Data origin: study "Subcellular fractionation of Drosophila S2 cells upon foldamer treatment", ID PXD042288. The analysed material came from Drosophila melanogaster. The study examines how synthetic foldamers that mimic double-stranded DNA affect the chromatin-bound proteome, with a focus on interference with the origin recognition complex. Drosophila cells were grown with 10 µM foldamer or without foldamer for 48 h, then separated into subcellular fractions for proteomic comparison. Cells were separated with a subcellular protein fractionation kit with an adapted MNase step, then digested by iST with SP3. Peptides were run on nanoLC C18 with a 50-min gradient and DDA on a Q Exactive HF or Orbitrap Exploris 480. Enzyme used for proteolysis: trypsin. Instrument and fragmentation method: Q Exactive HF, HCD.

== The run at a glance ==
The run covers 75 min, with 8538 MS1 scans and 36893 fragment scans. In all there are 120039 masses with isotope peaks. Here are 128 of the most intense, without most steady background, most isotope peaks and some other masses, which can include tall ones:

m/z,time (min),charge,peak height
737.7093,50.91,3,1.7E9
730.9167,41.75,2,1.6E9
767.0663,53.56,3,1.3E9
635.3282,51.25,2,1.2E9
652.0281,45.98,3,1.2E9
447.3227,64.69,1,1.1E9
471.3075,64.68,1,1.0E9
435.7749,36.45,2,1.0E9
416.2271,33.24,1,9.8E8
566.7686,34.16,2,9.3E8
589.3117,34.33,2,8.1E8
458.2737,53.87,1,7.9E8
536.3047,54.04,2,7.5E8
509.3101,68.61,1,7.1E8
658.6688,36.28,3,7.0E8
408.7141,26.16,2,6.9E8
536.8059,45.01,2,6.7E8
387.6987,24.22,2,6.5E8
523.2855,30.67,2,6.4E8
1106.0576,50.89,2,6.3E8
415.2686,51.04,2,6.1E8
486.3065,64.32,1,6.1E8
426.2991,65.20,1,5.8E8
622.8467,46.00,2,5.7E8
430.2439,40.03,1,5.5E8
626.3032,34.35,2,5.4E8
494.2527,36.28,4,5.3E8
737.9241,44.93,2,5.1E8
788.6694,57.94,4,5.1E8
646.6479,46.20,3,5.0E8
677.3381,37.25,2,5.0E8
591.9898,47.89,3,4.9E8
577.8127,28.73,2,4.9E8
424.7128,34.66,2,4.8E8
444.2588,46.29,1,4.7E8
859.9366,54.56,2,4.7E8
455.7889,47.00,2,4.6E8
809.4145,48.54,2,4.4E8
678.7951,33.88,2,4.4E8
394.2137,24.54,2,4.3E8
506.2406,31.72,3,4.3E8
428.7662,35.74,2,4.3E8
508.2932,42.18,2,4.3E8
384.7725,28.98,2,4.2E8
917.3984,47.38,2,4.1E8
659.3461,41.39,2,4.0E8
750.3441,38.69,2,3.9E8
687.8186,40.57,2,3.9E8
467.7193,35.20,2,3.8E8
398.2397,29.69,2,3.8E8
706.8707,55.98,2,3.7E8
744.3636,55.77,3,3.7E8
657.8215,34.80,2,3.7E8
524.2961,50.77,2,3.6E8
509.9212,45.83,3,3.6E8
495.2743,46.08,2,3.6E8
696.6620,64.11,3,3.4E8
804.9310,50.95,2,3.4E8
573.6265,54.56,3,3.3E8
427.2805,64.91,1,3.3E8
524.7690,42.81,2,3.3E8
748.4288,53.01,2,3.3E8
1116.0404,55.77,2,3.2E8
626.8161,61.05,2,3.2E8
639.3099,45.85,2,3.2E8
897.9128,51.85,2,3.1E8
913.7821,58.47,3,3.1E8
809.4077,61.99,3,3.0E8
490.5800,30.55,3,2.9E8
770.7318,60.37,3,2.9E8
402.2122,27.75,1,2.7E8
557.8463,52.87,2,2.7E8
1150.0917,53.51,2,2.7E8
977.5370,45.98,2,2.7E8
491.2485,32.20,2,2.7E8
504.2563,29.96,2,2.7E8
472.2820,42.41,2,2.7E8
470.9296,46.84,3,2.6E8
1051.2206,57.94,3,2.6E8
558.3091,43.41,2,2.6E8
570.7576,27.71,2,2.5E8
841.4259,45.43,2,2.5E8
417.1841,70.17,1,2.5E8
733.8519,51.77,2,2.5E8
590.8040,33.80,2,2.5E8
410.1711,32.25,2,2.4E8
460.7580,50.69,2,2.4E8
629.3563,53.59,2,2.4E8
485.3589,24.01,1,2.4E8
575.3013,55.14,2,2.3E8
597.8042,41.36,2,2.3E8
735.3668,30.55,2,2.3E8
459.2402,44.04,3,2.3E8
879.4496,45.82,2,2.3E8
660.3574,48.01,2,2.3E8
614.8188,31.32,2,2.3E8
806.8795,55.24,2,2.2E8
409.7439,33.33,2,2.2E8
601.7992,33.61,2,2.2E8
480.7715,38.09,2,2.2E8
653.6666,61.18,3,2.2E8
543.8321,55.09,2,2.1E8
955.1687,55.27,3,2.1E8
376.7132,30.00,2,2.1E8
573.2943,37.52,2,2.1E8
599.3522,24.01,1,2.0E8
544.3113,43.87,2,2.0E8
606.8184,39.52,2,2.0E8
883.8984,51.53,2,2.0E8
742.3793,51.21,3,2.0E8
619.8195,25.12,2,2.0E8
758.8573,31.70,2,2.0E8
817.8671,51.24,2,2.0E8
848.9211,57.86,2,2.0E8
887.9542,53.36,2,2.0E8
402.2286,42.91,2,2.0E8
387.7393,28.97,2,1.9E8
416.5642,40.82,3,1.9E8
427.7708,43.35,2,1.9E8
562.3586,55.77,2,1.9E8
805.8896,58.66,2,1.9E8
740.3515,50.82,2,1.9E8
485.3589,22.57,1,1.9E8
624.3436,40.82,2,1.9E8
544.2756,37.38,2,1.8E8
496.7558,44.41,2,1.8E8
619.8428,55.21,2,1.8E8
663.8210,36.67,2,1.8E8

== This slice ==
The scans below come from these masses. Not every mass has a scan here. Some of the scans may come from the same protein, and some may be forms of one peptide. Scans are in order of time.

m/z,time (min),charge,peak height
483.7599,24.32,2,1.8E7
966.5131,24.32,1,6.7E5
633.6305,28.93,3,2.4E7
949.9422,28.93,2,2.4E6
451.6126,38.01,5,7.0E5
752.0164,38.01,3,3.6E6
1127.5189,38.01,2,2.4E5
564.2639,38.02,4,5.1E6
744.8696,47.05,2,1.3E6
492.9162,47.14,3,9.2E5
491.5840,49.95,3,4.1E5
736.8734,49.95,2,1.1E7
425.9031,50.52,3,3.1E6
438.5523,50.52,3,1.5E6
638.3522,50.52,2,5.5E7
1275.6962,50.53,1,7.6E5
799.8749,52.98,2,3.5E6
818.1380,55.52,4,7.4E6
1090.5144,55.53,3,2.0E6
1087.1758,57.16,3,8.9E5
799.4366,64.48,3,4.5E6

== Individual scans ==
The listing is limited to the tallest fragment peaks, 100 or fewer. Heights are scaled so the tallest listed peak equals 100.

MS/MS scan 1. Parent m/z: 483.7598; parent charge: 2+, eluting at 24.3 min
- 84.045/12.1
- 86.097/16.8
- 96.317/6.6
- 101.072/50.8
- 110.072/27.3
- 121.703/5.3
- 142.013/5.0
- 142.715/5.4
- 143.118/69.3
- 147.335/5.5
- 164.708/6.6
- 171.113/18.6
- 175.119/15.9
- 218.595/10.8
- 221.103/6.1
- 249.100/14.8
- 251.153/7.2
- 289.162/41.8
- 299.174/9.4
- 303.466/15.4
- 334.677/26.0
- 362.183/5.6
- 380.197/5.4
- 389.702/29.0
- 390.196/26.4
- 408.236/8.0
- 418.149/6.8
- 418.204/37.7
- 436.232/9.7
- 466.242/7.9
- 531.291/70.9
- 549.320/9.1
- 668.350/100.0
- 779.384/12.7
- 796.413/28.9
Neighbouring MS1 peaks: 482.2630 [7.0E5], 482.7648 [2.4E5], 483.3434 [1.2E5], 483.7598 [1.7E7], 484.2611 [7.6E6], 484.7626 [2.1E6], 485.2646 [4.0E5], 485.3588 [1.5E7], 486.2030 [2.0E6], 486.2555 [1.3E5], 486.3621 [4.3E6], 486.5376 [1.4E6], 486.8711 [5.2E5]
Matches:
#1 GLQHLENR (99%)
Peak identities: 84.045 immonium E-H2O | 86.097 immonium L/I | 101.072 immonium Q | 110.072 immonium H | 143.118 a2 | 171.113 b2 | 175.119 y1 | 251.153 int. HL | 289.162 y2 | 299.174 b3 | 334.677 y5++ | 362.183 int. HLE-H2O | 380.197 int. HLE | 389.702 y6-H2O++ | 390.196 y6-NH3++ | 408.236 a4 | 418.204 y3 | 436.232 b4 | 531.291 y4 | 549.320 b5 | 668.350 y5 | 779.384 y6-NH3 | 796.413 y6

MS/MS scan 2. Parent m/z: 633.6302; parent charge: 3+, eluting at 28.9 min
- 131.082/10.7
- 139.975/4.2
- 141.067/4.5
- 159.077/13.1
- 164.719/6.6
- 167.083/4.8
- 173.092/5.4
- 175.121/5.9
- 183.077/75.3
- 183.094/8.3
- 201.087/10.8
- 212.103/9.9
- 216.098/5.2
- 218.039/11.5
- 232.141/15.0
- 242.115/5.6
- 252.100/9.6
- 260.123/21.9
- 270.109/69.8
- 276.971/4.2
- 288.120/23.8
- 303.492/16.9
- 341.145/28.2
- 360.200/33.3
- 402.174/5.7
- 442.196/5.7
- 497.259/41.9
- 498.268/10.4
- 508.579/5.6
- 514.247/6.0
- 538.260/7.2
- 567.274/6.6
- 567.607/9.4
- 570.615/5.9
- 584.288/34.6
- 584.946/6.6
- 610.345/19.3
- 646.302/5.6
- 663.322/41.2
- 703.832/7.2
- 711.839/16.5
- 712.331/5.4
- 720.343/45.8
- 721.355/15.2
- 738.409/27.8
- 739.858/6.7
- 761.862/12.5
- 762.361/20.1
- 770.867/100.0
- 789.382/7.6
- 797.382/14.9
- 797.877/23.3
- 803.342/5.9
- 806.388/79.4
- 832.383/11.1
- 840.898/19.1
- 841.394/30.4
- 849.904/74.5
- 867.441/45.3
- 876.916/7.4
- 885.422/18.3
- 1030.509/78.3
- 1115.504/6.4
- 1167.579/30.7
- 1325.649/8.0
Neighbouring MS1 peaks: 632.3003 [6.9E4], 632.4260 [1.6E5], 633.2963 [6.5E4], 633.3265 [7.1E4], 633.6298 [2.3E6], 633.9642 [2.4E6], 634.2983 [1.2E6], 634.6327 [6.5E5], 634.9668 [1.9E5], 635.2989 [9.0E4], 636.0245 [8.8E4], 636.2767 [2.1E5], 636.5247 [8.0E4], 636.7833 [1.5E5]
Matches:
#1 [+42.0106]-SASATNGTHYEQLHQGR (99%)
Peak identities: 131.082 int. AS-CO | 141.067 int. AS-H2O | 159.077 int. AS | 173.092 a2 | 175.121 y1 | 183.077 b2-H2O | 201.087 b2 | 216.098 int. TN | 232.141 y2 | 260.123 a3 | 270.109 b3-H2O | 288.120 b3 | 341.145 b4-H2O | 360.200 y3 | 442.196 b5-H2O | 497.259 y4 | 584.288 y9++ | 610.345 y5 | 663.322 y11++ | 711.839 y12-NH3++ | 720.343 y12++ | 738.409 y6 | 761.862 y13-H2O++ | 762.361 y13-NH3++ | 770.867 y13++ | 797.382 y14-H2O++ | 797.877 y14-NH3++ | 806.388 y14++ | 840.898 y15-H2O++ | 841.394 y15-NH3++ | 849.904 y15++ | 867.441 y7 | 876.916 y16-NH3++ | 885.422 y16++ | 1030.509 y8 | 1167.579 y9 | 1325.649 y11

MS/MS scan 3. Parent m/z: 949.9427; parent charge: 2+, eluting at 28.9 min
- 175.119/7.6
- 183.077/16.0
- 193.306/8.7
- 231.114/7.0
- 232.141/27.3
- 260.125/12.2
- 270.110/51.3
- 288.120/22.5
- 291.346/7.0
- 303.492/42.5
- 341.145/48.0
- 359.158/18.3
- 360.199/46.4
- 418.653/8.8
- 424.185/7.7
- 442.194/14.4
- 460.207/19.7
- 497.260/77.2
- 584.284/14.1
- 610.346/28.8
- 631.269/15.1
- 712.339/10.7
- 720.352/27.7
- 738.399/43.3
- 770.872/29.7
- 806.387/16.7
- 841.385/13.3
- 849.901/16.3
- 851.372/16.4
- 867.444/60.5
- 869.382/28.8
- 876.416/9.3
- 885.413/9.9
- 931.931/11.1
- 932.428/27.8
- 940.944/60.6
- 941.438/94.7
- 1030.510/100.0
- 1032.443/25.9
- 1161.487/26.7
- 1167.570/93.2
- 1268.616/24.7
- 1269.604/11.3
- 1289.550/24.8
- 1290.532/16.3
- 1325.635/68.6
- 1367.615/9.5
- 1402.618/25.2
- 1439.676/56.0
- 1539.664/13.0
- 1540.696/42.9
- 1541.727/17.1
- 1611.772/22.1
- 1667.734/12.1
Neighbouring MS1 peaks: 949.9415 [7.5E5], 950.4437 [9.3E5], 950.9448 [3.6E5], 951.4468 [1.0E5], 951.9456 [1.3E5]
Same neutral mass as scan 2, at another charge and at about the same time. The peaks in common include scan 2's y9, y9++, y11, y12++, y13++, y14++, y15++ and y16++.
Matches:
#1 [+42.0106]-SASATNGTHYEQLHQGR (99%)
Peak identities: 175.119 y1 | 183.077 b2-H2O | 232.141 y2 | 260.125 a3 | 270.110 b3-H2O | 288.120 b3 | 341.145 b4-H2O | 359.158 b4 | 360.199 y3 | 442.194 b5-H2O | 460.207 b5 | 497.260 y4 | 584.284 y9++ | 610.346 y5 | 631.269 b7 | 720.352 y12++ | 738.399 y6 | 770.872 y13++ | 806.387 y14++ | 841.385 y15-NH3++ | 849.901 y15++ | 851.372 b9-H2O | 867.444 y7 | 869.382 b9 | 876.416 y16-H2O++ | 885.413 y16++ | 940.944 precursor-H2O++ | 941.438 precursor-NH3++ | 1030.510 y8 | 1032.443 b10 | 1161.487 b11 | 1167.570 y9 | 1268.616 y10 | 1289.550 b12 | 1325.635 y11 | 1402.618 b13 | 1439.676 y12 | 1539.664 b14 | 1540.696 y13 | 1611.772 y14 | 1667.734 b15

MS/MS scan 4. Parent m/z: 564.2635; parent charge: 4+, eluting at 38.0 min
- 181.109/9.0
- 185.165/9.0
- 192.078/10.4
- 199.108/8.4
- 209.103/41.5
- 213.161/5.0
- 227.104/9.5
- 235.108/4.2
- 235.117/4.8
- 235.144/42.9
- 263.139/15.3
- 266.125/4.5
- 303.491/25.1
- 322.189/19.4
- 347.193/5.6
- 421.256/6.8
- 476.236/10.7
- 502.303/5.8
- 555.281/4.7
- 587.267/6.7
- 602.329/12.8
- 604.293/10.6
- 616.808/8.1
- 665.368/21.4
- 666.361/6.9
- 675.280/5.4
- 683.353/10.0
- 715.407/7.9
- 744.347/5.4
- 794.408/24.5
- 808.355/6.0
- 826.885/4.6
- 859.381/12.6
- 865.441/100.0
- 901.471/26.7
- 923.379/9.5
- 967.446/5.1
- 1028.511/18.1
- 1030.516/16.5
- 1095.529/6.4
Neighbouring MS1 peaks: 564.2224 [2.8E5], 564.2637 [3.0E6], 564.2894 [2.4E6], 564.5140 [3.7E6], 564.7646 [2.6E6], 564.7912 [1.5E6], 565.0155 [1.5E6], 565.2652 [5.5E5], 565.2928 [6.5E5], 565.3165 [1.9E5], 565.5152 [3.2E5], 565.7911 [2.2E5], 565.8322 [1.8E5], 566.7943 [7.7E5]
Matches:
#1 AHLVFDFHQHVDGM[+15.9949]QEAEK (99%)
Peak identities: 181.109 a2 | 209.103 b2 | 322.189 b3 | 347.193 y3 | 421.256 b4 | 476.236 y4 | 587.267 y5-NH3 | 604.293 y5 | 616.808 b10++ | 683.353 b6 | 808.355 y7 | 859.381 y8-CH4SO | 923.379 y8 | 1095.529 b9

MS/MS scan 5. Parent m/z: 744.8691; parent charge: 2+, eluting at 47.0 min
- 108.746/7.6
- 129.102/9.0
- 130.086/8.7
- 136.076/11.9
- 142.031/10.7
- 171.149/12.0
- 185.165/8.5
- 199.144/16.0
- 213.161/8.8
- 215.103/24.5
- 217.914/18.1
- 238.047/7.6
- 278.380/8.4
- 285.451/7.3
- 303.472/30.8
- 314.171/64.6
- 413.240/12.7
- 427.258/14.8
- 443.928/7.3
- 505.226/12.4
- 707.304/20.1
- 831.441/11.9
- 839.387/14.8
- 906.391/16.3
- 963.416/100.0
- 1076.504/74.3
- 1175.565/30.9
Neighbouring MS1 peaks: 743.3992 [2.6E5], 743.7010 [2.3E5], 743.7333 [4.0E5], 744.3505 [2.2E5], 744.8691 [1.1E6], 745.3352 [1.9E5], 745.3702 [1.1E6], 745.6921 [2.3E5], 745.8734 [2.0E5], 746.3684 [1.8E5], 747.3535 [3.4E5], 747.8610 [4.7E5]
Matches:
#1 VDVVLGAQW[+15.9949]GDEGK (90%)
Peak identities: 129.102 y1-H2O | 130.086 y1-NH3 | 171.149 int. VV-CO | 185.165 int. VL-CO | 199.144 int. VV | 213.161 int. VL | 215.103 b2 | 314.171 b3 | 413.240 b4 | 427.258 int. DVVL | 505.226 y5 | 707.304 y6 | 906.391 y8 | 963.416 y9 | 1076.504 y10 | 1175.565 y11

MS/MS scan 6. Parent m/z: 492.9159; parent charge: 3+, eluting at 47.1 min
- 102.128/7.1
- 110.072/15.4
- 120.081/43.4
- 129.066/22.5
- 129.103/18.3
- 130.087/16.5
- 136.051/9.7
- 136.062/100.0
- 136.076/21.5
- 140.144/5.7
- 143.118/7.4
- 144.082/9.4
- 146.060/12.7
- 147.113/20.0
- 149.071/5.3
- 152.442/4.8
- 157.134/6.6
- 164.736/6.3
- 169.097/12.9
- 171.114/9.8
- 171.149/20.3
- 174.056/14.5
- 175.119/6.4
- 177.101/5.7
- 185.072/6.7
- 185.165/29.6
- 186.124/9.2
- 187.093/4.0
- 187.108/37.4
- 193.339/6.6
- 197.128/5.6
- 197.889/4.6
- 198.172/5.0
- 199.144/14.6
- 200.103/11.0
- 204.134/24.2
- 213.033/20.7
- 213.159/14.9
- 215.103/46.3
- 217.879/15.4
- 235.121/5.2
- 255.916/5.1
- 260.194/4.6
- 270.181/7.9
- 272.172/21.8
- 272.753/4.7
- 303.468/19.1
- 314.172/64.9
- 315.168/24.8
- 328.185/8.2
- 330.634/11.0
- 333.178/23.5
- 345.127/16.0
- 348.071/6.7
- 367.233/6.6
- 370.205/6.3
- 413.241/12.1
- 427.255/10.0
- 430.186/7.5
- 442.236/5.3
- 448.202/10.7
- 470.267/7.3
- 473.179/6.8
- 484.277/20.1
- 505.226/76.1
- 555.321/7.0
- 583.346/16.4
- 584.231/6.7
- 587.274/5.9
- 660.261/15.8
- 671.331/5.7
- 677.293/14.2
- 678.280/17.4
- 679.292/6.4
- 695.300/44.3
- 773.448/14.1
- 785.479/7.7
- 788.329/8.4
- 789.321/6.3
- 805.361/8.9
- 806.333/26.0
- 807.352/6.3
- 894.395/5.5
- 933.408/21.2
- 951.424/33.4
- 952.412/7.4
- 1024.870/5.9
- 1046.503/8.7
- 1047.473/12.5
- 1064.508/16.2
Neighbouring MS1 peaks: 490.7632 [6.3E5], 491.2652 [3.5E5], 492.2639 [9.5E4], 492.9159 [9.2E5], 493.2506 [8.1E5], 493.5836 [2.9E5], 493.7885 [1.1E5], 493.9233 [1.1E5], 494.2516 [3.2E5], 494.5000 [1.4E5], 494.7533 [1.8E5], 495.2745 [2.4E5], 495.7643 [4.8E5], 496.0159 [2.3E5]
Relative to scan 5, the neutral mass is about 12.00 Da lighter. The peaks in common include that scan's b2, b3, b4 and y5. Shifted by that mass: that scan's y6 to 695.300, y8 to 894.395, y9 to 951.424, y10 to 1064.508.
Matches:
#1 VDVVLGAQW[+3.9949]GDEGK (90%)
Peak identities: 129.066 int. GA | 129.103 y1-H2O | 130.087 y1-NH3 | 143.118 int. LG-CO | 147.113 y1 | 171.114 int. LG | 171.149 int. VV-CO | 185.165 int. VL-CO | 186.124 y2-H2O | 187.108 a2 | 199.144 int. VV | 200.103 int. AQ | 204.134 y2 | 213.159 int. VL | 215.103 b2 | 270.181 int. VLG | 314.172 b3 | 315.168 y3-H2O | 333.178 y3 | 413.241 b4 | 427.255 int. DVVL | 448.202 y4 | 505.226 y5 | 583.346 b6 | 677.293 y6-H2O | 678.280 y6-NH3 | 695.300 y6 | 806.333 y7-NH3 | 894.395 y8 | 933.408 y9-H2O | 951.424 y9 | 1046.503 y10-H2O | 1047.473 y10-NH3 | 1064.508 y10

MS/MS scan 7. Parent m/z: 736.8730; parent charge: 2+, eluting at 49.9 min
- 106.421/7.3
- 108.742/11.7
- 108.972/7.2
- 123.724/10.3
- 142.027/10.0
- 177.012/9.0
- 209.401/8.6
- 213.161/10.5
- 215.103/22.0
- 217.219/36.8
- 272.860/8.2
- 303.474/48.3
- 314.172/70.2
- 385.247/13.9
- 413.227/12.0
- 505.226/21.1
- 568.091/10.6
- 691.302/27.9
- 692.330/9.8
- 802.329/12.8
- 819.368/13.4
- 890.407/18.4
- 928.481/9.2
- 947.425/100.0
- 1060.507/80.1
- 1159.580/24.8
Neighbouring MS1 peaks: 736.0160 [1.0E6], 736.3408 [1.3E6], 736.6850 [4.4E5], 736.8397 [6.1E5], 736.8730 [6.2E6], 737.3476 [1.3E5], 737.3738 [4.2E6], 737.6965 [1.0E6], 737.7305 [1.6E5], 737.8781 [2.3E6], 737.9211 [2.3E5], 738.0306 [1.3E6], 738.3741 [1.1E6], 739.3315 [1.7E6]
Compared with scan 6, this peptide measures about 3.99 Da lighter. Recurring here: scan 6's b2, b3 and y5. Shifted by that mass: scan 6's y6 to 691.302, y8 to 890.407, y9 to 947.425, y10 to 1060.507.
Matches:
#1 VDVVLGAQWGDEGK (99%)
Peak identities: 213.161 int. VL | 215.103 b2 | 314.172 b3 | 505.226 y5 | 691.302 y6 | 802.329 y7-NH3 | 819.368 y7 | 890.407 y8 | 947.425 y9 | 1060.507 y10 | 1159.580 y11

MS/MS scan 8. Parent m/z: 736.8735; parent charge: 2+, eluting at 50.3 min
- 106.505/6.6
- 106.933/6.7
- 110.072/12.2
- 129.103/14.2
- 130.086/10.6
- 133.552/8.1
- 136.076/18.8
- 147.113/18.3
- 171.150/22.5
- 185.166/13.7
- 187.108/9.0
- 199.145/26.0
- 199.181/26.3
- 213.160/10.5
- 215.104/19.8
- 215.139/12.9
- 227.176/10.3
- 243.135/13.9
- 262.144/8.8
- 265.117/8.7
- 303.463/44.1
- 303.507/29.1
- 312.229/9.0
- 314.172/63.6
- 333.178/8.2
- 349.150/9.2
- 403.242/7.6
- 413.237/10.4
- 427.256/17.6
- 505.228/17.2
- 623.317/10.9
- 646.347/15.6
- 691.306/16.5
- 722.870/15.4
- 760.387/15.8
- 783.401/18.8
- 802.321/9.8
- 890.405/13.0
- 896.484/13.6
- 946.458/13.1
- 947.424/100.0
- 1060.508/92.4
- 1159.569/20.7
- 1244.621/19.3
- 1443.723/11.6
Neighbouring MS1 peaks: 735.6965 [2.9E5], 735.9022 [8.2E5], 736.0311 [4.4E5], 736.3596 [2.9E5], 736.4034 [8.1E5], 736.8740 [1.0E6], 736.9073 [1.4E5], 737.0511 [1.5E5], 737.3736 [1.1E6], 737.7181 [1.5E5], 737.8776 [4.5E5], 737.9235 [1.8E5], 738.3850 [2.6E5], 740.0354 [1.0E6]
Same precursor as scan 7 and at about the same time. Recurring here: scan 7's b2, b3, y5, y6, y8, y9, y10 and y11.
Matches:
#1 VDVVLGAQWGDEGK (99%)
Peak identities: 129.103 y1-H2O | 130.086 y1-NH3 | 147.113 y1 | 171.150 int. VV-CO | 185.166 int. VL-CO | 187.108 a2 | 199.145 int. VV | 213.160 int. VL | 215.104 b2 | 312.229 int. VVL | 314.172 b3 | 333.178 y3 | 413.237 b4 | 427.256 int. DVVL | 505.228 y5 | 691.306 y6 | 890.405 y8 | 947.424 y9 | 1060.508 y10 | 1159.569 y11

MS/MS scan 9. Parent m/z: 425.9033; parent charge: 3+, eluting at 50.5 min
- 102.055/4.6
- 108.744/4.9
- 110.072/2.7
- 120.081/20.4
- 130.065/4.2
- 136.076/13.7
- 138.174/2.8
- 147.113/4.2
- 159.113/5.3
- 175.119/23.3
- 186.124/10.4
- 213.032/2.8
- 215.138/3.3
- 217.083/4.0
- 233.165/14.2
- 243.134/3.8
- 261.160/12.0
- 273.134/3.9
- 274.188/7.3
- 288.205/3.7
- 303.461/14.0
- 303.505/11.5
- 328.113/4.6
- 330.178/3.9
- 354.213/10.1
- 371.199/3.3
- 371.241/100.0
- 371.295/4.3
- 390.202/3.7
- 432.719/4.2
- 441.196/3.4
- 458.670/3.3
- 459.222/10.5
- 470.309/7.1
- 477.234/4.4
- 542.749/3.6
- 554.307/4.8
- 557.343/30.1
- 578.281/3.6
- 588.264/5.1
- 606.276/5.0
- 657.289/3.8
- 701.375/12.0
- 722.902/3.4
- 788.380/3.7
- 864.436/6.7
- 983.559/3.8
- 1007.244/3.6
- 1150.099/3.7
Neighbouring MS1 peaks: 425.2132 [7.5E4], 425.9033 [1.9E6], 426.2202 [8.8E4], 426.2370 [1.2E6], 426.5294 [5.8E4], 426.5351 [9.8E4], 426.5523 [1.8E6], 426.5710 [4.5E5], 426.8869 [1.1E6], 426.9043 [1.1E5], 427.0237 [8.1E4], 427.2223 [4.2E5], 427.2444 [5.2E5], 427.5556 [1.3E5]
Matches:
#1 FLESELSVPVR (99%)
Peak identities: 102.055 immonium E | 120.081 immonium F | 175.119 y1 | 186.124 y3++ | 215.138 int. LE-CO | 217.083 int. ES | 233.165 a2 | 243.134 int. LE | 261.160 b2 | 274.188 y2 | 354.213 y3-NH3 | 371.241 y3 | 390.202 b3 | 459.222 b4-H2O | 470.309 y4 | 477.234 b4 | 557.343 y5 | 578.281 a5 | 588.264 b5-H2O | 606.276 b5 | 788.380 b7-H2O

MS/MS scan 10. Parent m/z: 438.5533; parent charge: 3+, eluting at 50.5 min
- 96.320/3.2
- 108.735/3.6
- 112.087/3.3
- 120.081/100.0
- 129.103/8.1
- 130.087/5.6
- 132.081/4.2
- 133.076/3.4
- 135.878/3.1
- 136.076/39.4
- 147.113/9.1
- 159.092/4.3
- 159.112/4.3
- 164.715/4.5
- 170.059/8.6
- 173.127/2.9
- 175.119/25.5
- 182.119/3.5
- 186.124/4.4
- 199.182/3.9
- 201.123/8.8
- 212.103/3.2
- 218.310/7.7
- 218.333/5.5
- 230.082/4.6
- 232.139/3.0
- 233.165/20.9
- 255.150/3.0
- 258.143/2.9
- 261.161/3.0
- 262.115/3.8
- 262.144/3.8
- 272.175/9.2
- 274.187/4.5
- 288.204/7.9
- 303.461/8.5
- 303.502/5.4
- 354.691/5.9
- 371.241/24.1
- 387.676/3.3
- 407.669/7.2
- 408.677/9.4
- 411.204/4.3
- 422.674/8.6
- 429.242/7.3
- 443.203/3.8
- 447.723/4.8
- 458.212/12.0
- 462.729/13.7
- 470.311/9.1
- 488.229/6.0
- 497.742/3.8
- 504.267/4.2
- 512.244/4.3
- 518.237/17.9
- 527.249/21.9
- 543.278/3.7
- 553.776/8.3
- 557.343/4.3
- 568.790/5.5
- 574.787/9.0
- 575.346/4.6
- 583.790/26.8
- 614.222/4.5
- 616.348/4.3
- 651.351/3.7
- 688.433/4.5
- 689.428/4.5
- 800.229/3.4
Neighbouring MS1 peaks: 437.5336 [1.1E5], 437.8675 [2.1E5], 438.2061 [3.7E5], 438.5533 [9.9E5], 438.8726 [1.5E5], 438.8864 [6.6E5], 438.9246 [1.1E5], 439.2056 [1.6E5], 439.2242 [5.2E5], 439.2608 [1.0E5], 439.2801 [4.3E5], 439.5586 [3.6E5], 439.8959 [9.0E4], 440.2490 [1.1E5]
Against scan 9, the neutral mass is about 37.95 Da heavier. Shared peaks include scan 9's b2, y1, y2, y3, y3++, y4 and y5.
Matches:
#1 FLESELSVPVR and a calcium ion in place of two protons (+37.947 Da), position not fixed by the fragments (90%)
Peak identities: 112.087 immonium R-NH3 | 120.081 immonium F | 173.127 int. LS-CO | 175.119 y1 | 186.124 y3++ | 201.123 int. LS | 233.165 a2 | 261.161 b2 | 274.187 y2 | 371.241 y3 | 462.729 y8++ | 470.311 y4 | 518.237 y9-H2O++ | 527.249 y9++ | 557.343 y5 | 574.787 y10-H2O++ | 583.790 y10++

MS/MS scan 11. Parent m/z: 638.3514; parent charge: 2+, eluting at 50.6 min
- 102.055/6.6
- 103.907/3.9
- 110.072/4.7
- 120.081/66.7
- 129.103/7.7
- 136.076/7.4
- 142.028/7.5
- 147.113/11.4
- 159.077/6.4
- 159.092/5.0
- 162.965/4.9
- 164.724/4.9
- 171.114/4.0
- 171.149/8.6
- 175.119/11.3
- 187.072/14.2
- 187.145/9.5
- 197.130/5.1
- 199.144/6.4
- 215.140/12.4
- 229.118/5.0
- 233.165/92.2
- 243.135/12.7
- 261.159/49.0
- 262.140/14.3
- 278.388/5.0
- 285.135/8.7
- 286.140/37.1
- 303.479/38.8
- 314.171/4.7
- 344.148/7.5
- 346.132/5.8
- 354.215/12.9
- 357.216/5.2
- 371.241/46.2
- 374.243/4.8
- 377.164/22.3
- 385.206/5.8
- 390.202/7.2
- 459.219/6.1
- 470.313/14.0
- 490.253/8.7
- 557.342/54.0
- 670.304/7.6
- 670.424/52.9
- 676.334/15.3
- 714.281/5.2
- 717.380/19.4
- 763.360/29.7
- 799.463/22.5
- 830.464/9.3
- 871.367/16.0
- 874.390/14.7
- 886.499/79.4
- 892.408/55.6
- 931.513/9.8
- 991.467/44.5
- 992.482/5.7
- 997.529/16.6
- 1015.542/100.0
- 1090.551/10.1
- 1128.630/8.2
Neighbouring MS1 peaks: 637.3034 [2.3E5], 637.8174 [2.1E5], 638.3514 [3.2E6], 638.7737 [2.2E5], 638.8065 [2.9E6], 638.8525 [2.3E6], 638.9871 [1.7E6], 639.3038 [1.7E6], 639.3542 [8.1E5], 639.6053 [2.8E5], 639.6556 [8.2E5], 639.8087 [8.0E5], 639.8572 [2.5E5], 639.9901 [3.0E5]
Same neutral mass as scan 9, in a different charge state and at about the same time. Recurring here: scan 9's b2, b3, y1, y3, y4 and y5.
Matches:
#1 FLESELSVPVR (99%)
Peak identities: 102.055 immonium E | 120.081 immonium F | 175.119 y1 | 197.130 int. VP | 215.140 int. LE-CO | 233.165 a2 | 243.135 int. LE | 261.159 b2 | 354.215 y3-NH3 | 371.241 y3 | 390.202 b3 | 459.219 b4-H2O | 470.313 y4 | 557.342 y5 | 670.424 y6 | 799.463 y7 | 886.499 y8 | 997.529 y9-H2O | 1015.542 y9 | 1128.630 y10

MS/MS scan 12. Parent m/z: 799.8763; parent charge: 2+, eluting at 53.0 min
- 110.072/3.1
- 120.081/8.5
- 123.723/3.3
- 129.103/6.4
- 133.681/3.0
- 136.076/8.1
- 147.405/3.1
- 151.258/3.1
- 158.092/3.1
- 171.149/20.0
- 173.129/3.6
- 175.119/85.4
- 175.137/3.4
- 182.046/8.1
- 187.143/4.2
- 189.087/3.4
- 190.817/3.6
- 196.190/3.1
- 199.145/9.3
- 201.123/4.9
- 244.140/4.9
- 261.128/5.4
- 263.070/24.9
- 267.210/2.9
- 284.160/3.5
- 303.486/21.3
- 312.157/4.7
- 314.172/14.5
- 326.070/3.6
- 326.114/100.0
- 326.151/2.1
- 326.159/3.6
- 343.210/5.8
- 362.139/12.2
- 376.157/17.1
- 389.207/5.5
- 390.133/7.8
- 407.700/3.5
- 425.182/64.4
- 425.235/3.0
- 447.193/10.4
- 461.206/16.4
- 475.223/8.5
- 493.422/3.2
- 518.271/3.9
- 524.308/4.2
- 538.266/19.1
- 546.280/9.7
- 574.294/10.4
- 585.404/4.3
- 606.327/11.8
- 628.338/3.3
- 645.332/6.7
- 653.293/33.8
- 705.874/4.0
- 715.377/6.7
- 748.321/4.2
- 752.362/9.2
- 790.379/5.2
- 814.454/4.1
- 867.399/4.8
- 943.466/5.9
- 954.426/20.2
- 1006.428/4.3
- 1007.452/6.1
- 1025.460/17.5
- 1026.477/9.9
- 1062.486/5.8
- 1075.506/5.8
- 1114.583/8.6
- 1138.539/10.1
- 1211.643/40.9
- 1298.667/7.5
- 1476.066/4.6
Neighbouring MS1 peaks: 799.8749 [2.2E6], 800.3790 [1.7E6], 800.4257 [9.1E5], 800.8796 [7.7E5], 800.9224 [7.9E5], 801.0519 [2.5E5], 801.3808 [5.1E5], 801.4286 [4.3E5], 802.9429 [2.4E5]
Matches:
#1 VVDM[+15.9949]LASDVDIVC[+47.9847]R (40%)
Peak identities: 158.092 y1-NH3 | 171.149 a2 | 175.119 y1 | 199.145 b2 | 261.128 int. M[+15.9949]L | 263.070 int. DM[+15.9949] | 314.172 b3 | 326.114 y2 | 362.139 int. VDM[+15.9949] | 376.157 int. DM[+15.9949]L | 425.182 y3 | 447.193 int. DM[+15.9949]LA | 461.206 b4 | 475.223 int. VDM[+15.9949]L | 538.266 y4 | 574.294 b5 | 645.332 b6 | 653.293 y5 | 752.362 y6 | 867.399 y7 | 954.426 y8 | 1007.452 y9-H2O | 1025.460 y9 | 1138.539 y10

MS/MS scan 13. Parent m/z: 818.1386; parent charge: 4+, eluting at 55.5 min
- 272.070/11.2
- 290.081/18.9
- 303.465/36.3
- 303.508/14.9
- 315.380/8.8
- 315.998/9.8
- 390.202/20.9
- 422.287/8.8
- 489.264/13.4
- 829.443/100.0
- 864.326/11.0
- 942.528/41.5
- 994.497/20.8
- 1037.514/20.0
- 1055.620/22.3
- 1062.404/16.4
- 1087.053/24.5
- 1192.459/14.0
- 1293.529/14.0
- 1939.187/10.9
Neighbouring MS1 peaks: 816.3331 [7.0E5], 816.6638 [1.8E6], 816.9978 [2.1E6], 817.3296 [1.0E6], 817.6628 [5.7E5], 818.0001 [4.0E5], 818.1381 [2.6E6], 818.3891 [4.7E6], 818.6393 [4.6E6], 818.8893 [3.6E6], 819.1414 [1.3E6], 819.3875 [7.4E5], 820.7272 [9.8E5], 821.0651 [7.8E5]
Matches:
#1 C[+58.0055]QGGNNAGHTVVANGTEFDFHLLPSGVVNEK (90%)
Peak identities: 272.070 b2-H2O | 290.081 b2 | 390.202 y3 | 489.264 y4 | 829.443 y8 | 942.528 y9 | 1037.514 y19++ | 1055.620 y10 | 1087.053 y20++

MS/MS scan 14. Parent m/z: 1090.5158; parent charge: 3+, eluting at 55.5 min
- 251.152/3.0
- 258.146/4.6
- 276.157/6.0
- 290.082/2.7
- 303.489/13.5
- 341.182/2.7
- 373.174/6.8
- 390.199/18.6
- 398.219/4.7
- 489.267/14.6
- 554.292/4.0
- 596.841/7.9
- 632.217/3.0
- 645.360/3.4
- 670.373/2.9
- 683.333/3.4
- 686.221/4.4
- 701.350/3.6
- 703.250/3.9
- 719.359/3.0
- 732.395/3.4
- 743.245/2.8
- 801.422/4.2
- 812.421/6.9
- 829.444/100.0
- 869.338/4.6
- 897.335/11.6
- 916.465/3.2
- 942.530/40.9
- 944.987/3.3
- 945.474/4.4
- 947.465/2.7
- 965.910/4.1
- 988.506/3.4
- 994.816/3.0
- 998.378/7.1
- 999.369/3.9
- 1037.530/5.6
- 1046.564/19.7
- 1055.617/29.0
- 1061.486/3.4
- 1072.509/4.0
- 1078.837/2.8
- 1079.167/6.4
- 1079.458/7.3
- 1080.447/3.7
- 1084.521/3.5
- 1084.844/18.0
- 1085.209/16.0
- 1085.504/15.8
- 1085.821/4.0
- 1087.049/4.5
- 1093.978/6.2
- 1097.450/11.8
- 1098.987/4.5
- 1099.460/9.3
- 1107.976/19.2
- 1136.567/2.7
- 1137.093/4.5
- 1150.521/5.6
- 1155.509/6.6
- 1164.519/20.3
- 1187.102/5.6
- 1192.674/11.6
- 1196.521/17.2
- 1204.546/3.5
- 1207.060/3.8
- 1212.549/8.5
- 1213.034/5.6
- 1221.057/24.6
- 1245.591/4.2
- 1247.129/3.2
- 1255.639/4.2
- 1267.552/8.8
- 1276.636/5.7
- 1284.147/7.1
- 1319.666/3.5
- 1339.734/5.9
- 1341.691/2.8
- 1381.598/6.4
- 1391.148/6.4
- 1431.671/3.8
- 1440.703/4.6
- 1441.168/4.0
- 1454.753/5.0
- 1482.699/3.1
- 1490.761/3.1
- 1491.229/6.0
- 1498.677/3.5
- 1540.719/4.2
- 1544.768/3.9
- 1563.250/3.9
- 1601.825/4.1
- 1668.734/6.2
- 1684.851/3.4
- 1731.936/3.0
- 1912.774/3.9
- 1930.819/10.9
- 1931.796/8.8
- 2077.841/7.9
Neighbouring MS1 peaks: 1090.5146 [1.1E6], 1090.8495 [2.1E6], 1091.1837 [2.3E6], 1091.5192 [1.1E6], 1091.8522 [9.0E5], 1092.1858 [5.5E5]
The same neutral mass as scan 13, at another charge and at about the same time. Recurring here: scan 13's b2, y3, y4, y8, y9, y10, y19++ and y20++.
Matches:
#1 C[+58.0055]QGGNNAGHTVVANGTEFDFHLLPSGVVNEK (90%)
Peak identities: 251.152 int. HL | 258.146 y2-H2O | 276.157 y2 | 290.082 b2 | 341.182 int. PSGV | 373.174 y3-NH3 | 390.199 y3 | 398.219 int. FHL | 489.267 y4 | 554.292 int. PSGVVN | 596.841 y11++ | 632.217 b6 | 645.360 y6 | 670.373 y12++ | 686.221 b7-NH3 | 703.250 b7 | 732.395 y7 | 743.245 b8-NH3 | 801.422 y14++ | 812.421 y8-NH3 | 829.444 y8 | 869.338 a9 | 897.335 b9 | 916.465 y16++ | 942.530 y9 | 944.987 y17++ | 965.910 b19++ | 998.378 b10 | 1037.530 y19++ | 1055.617 y10 | 1084.521 precursor-H2O+++ | 1084.844 precursor-NH3+++ | 1087.049 y20++ | 1097.450 b11 | 1099.460 b21-NH3++ | 1107.976 b21++ | 1136.567 y21++ | 1155.509 b22-H2O++ | 1164.519 b22++ | 1187.102 y22++ | 1192.674 y11 | 1196.521 b12 | 1212.549 b23-NH3++ | 1221.057 b23++ | 1247.129 y23-NH3++ | 1255.639 y23++ | 1267.552 b13 | 1284.147 y24++ | 1319.666 y25++ | 1339.734 y12 | 1381.598 b14 | 1391.148 b27++ | 1431.671 b28-H2O++ | 1454.753 y13 | 1601.825 y14 | 1668.734 b17 | 1912.774 b19-H2O | 1930.819 b19 | 2077.841 b20

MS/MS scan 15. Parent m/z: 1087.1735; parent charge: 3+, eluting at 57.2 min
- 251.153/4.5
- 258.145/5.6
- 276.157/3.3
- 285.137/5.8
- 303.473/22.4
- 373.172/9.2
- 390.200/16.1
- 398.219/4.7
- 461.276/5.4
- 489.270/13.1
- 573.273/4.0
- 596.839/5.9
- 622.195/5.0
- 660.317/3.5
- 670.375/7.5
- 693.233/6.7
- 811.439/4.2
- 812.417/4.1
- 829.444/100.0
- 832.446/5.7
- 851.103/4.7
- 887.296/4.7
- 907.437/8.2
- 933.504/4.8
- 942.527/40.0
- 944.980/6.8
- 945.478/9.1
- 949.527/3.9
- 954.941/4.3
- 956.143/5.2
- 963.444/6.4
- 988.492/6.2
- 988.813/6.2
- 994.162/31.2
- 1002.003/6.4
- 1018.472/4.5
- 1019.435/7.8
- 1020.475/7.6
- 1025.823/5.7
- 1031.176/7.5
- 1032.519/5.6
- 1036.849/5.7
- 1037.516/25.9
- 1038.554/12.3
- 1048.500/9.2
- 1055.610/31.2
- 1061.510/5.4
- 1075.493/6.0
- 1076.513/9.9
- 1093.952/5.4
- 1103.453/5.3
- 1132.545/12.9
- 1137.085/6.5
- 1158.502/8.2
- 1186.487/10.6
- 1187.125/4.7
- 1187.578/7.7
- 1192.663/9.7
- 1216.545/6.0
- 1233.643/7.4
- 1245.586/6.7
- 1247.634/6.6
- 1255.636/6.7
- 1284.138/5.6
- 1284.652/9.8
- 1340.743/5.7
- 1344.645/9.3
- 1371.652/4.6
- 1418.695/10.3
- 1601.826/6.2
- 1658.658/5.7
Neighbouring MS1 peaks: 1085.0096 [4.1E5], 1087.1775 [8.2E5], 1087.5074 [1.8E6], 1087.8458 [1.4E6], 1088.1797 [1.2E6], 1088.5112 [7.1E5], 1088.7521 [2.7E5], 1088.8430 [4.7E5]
Matches:
#1 C[+47.9847]QGGNNAGHTVVANGTEFDFHLLPSGVVNEK (35%)
Peak identities: 251.153 int. HL | 258.145 y2-H2O | 276.157 y2 | 285.137 int. FH | 373.172 y3-NH3 | 390.200 y3 | 398.219 int. FHL | 489.270 y4 | 596.839 y11++ | 622.195 b6 | 670.375 y12++ | 693.233 b7 | 811.439 y8-H2O | 812.417 y8-NH3 | 829.444 y8 | 887.296 b9 | 942.527 y9 | 944.980 y17++ | 945.478 y17++ M+1 | 994.162 y29+++ | 1002.003 y18++ | 1036.849 y30+++ | 1037.516 y19++ | 1055.610 y10 | 1093.952 b21-H2O++ | 1158.502 a12 | 1186.487 b12 | 1187.125 y22++ | 1192.663 y11 | 1255.636 y23++ | 1284.138 y24++ | 1601.826 y14 | 1658.658 b17

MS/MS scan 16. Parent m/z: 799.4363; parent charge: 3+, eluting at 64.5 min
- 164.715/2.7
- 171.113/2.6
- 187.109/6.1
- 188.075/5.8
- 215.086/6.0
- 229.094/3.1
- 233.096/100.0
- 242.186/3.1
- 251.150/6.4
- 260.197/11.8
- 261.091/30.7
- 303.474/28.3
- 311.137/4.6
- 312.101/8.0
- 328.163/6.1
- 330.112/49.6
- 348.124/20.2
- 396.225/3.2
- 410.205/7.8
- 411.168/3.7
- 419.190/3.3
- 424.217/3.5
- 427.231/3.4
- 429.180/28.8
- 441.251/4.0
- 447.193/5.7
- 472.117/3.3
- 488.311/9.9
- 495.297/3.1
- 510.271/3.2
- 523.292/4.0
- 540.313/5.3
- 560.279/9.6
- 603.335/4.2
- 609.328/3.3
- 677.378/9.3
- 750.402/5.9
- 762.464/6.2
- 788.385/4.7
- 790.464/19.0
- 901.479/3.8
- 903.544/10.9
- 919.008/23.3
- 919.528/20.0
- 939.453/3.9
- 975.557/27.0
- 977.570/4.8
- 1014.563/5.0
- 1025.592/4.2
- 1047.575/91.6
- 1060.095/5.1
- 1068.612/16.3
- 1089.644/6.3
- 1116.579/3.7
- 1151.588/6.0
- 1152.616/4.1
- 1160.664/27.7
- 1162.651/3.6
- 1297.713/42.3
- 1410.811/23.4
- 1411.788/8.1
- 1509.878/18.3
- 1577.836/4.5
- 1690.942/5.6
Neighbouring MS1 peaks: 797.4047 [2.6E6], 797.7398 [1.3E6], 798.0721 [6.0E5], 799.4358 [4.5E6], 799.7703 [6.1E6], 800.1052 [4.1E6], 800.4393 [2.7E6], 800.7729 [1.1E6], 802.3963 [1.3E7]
Matches:
#1 C[+58.0055]VSVIGNGVVIHLPSLFDEVLK (90%)
Peak identities: 171.113 int. IG | 187.109 int. VS | 229.094 int. GNG | 233.096 a2 | 242.186 y2-H2O | 251.150 int. IH | 260.197 y2 | 261.091 b2 | 328.163 int. GNGV | 330.112 b3-H2O | 348.124 b3 | 429.180 b4-H2O | 447.193 b4 | 488.311 y4 | 560.279 b5 | 603.335 y5 | 750.402 y6 | 919.008 y17++ | 975.557 y18++ | 1047.575 y9 | 1060.095 y20-NH3++ | 1068.612 y20++ | 1116.579 b21-H2O++ | 1160.664 y10 | 1297.713 y11 | 1410.811 y12 | 1509.878 y13

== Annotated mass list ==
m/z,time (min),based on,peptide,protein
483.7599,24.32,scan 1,GLQHLENR,Adss
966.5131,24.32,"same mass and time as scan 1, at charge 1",GLQHLENR,Adss
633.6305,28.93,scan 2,[+42.0106]-SASATNGTHYEQLHQGR,Adss
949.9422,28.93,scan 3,[+42.0106]-SASATNGTHYEQLHQGR,Adss
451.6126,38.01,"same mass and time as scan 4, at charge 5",AHLVFDFHQHVDGM[+15.9949]QEAEK,Adss
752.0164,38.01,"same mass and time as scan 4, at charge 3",AHLVFDFHQHVDGM[+15.9949]QEAEK,Adss
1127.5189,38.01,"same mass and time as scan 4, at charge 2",AHLVFDFHQHVDGM[+15.9949]QEAEK,Adss
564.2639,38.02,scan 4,AHLVFDFHQHVDGM[+15.9949]QEAEK,Adss
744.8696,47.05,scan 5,VDVVLGAQW[+15.9949]GDEGK,Adss
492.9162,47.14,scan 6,VDVVLGAQW[+3.9949]GDEGK,Adss
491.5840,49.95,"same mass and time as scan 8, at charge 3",VDVVLGAQWGDEGK,Adss
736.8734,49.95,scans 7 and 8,VDVVLGAQWGDEGK,Adss
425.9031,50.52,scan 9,FLESELSVPVR,a variant or close relative of Adss
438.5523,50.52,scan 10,FLESELSVPVR + a calcium ion in place of two protons (+37.947 Da) (site open),a variant or close relative of Adss
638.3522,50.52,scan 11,FLESELSVPVR,a variant or close relative of Adss
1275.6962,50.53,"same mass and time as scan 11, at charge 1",FLESELSVPVR,a variant or close relative of Adss
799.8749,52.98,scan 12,VVDM[+15.9949]LASDVDIVC[+47.9847]R (only a guess),"Adss, if the peptide is right"
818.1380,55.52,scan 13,C[+58.0055]QGGNNAGHTVVANGTEFDFHLLPSGVVNEK,Adss
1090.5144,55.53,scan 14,C[+58.0055]QGGNNAGHTVVANGTEFDFHLLPSGVVNEK,Adss
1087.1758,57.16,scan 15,C[+47.9847]QGGNNAGHTVVANGTEFDFHLLPSGVVNEK (only a guess),"Adss, if the peptide is right"
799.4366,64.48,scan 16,C[+58.0055]VSVIGNGVVIHLPSLFDEVLK,Adss

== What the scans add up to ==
- Scans 1, 2, 3, 4, 5, 6, 7, 8, 9, 10, 11, 13, 14 and 16: 7 peptides of Adenylosuccinate synthetase (Adss, Q9Y0Y2) or of its close relatives. Scans 12 and 15 may belong here too.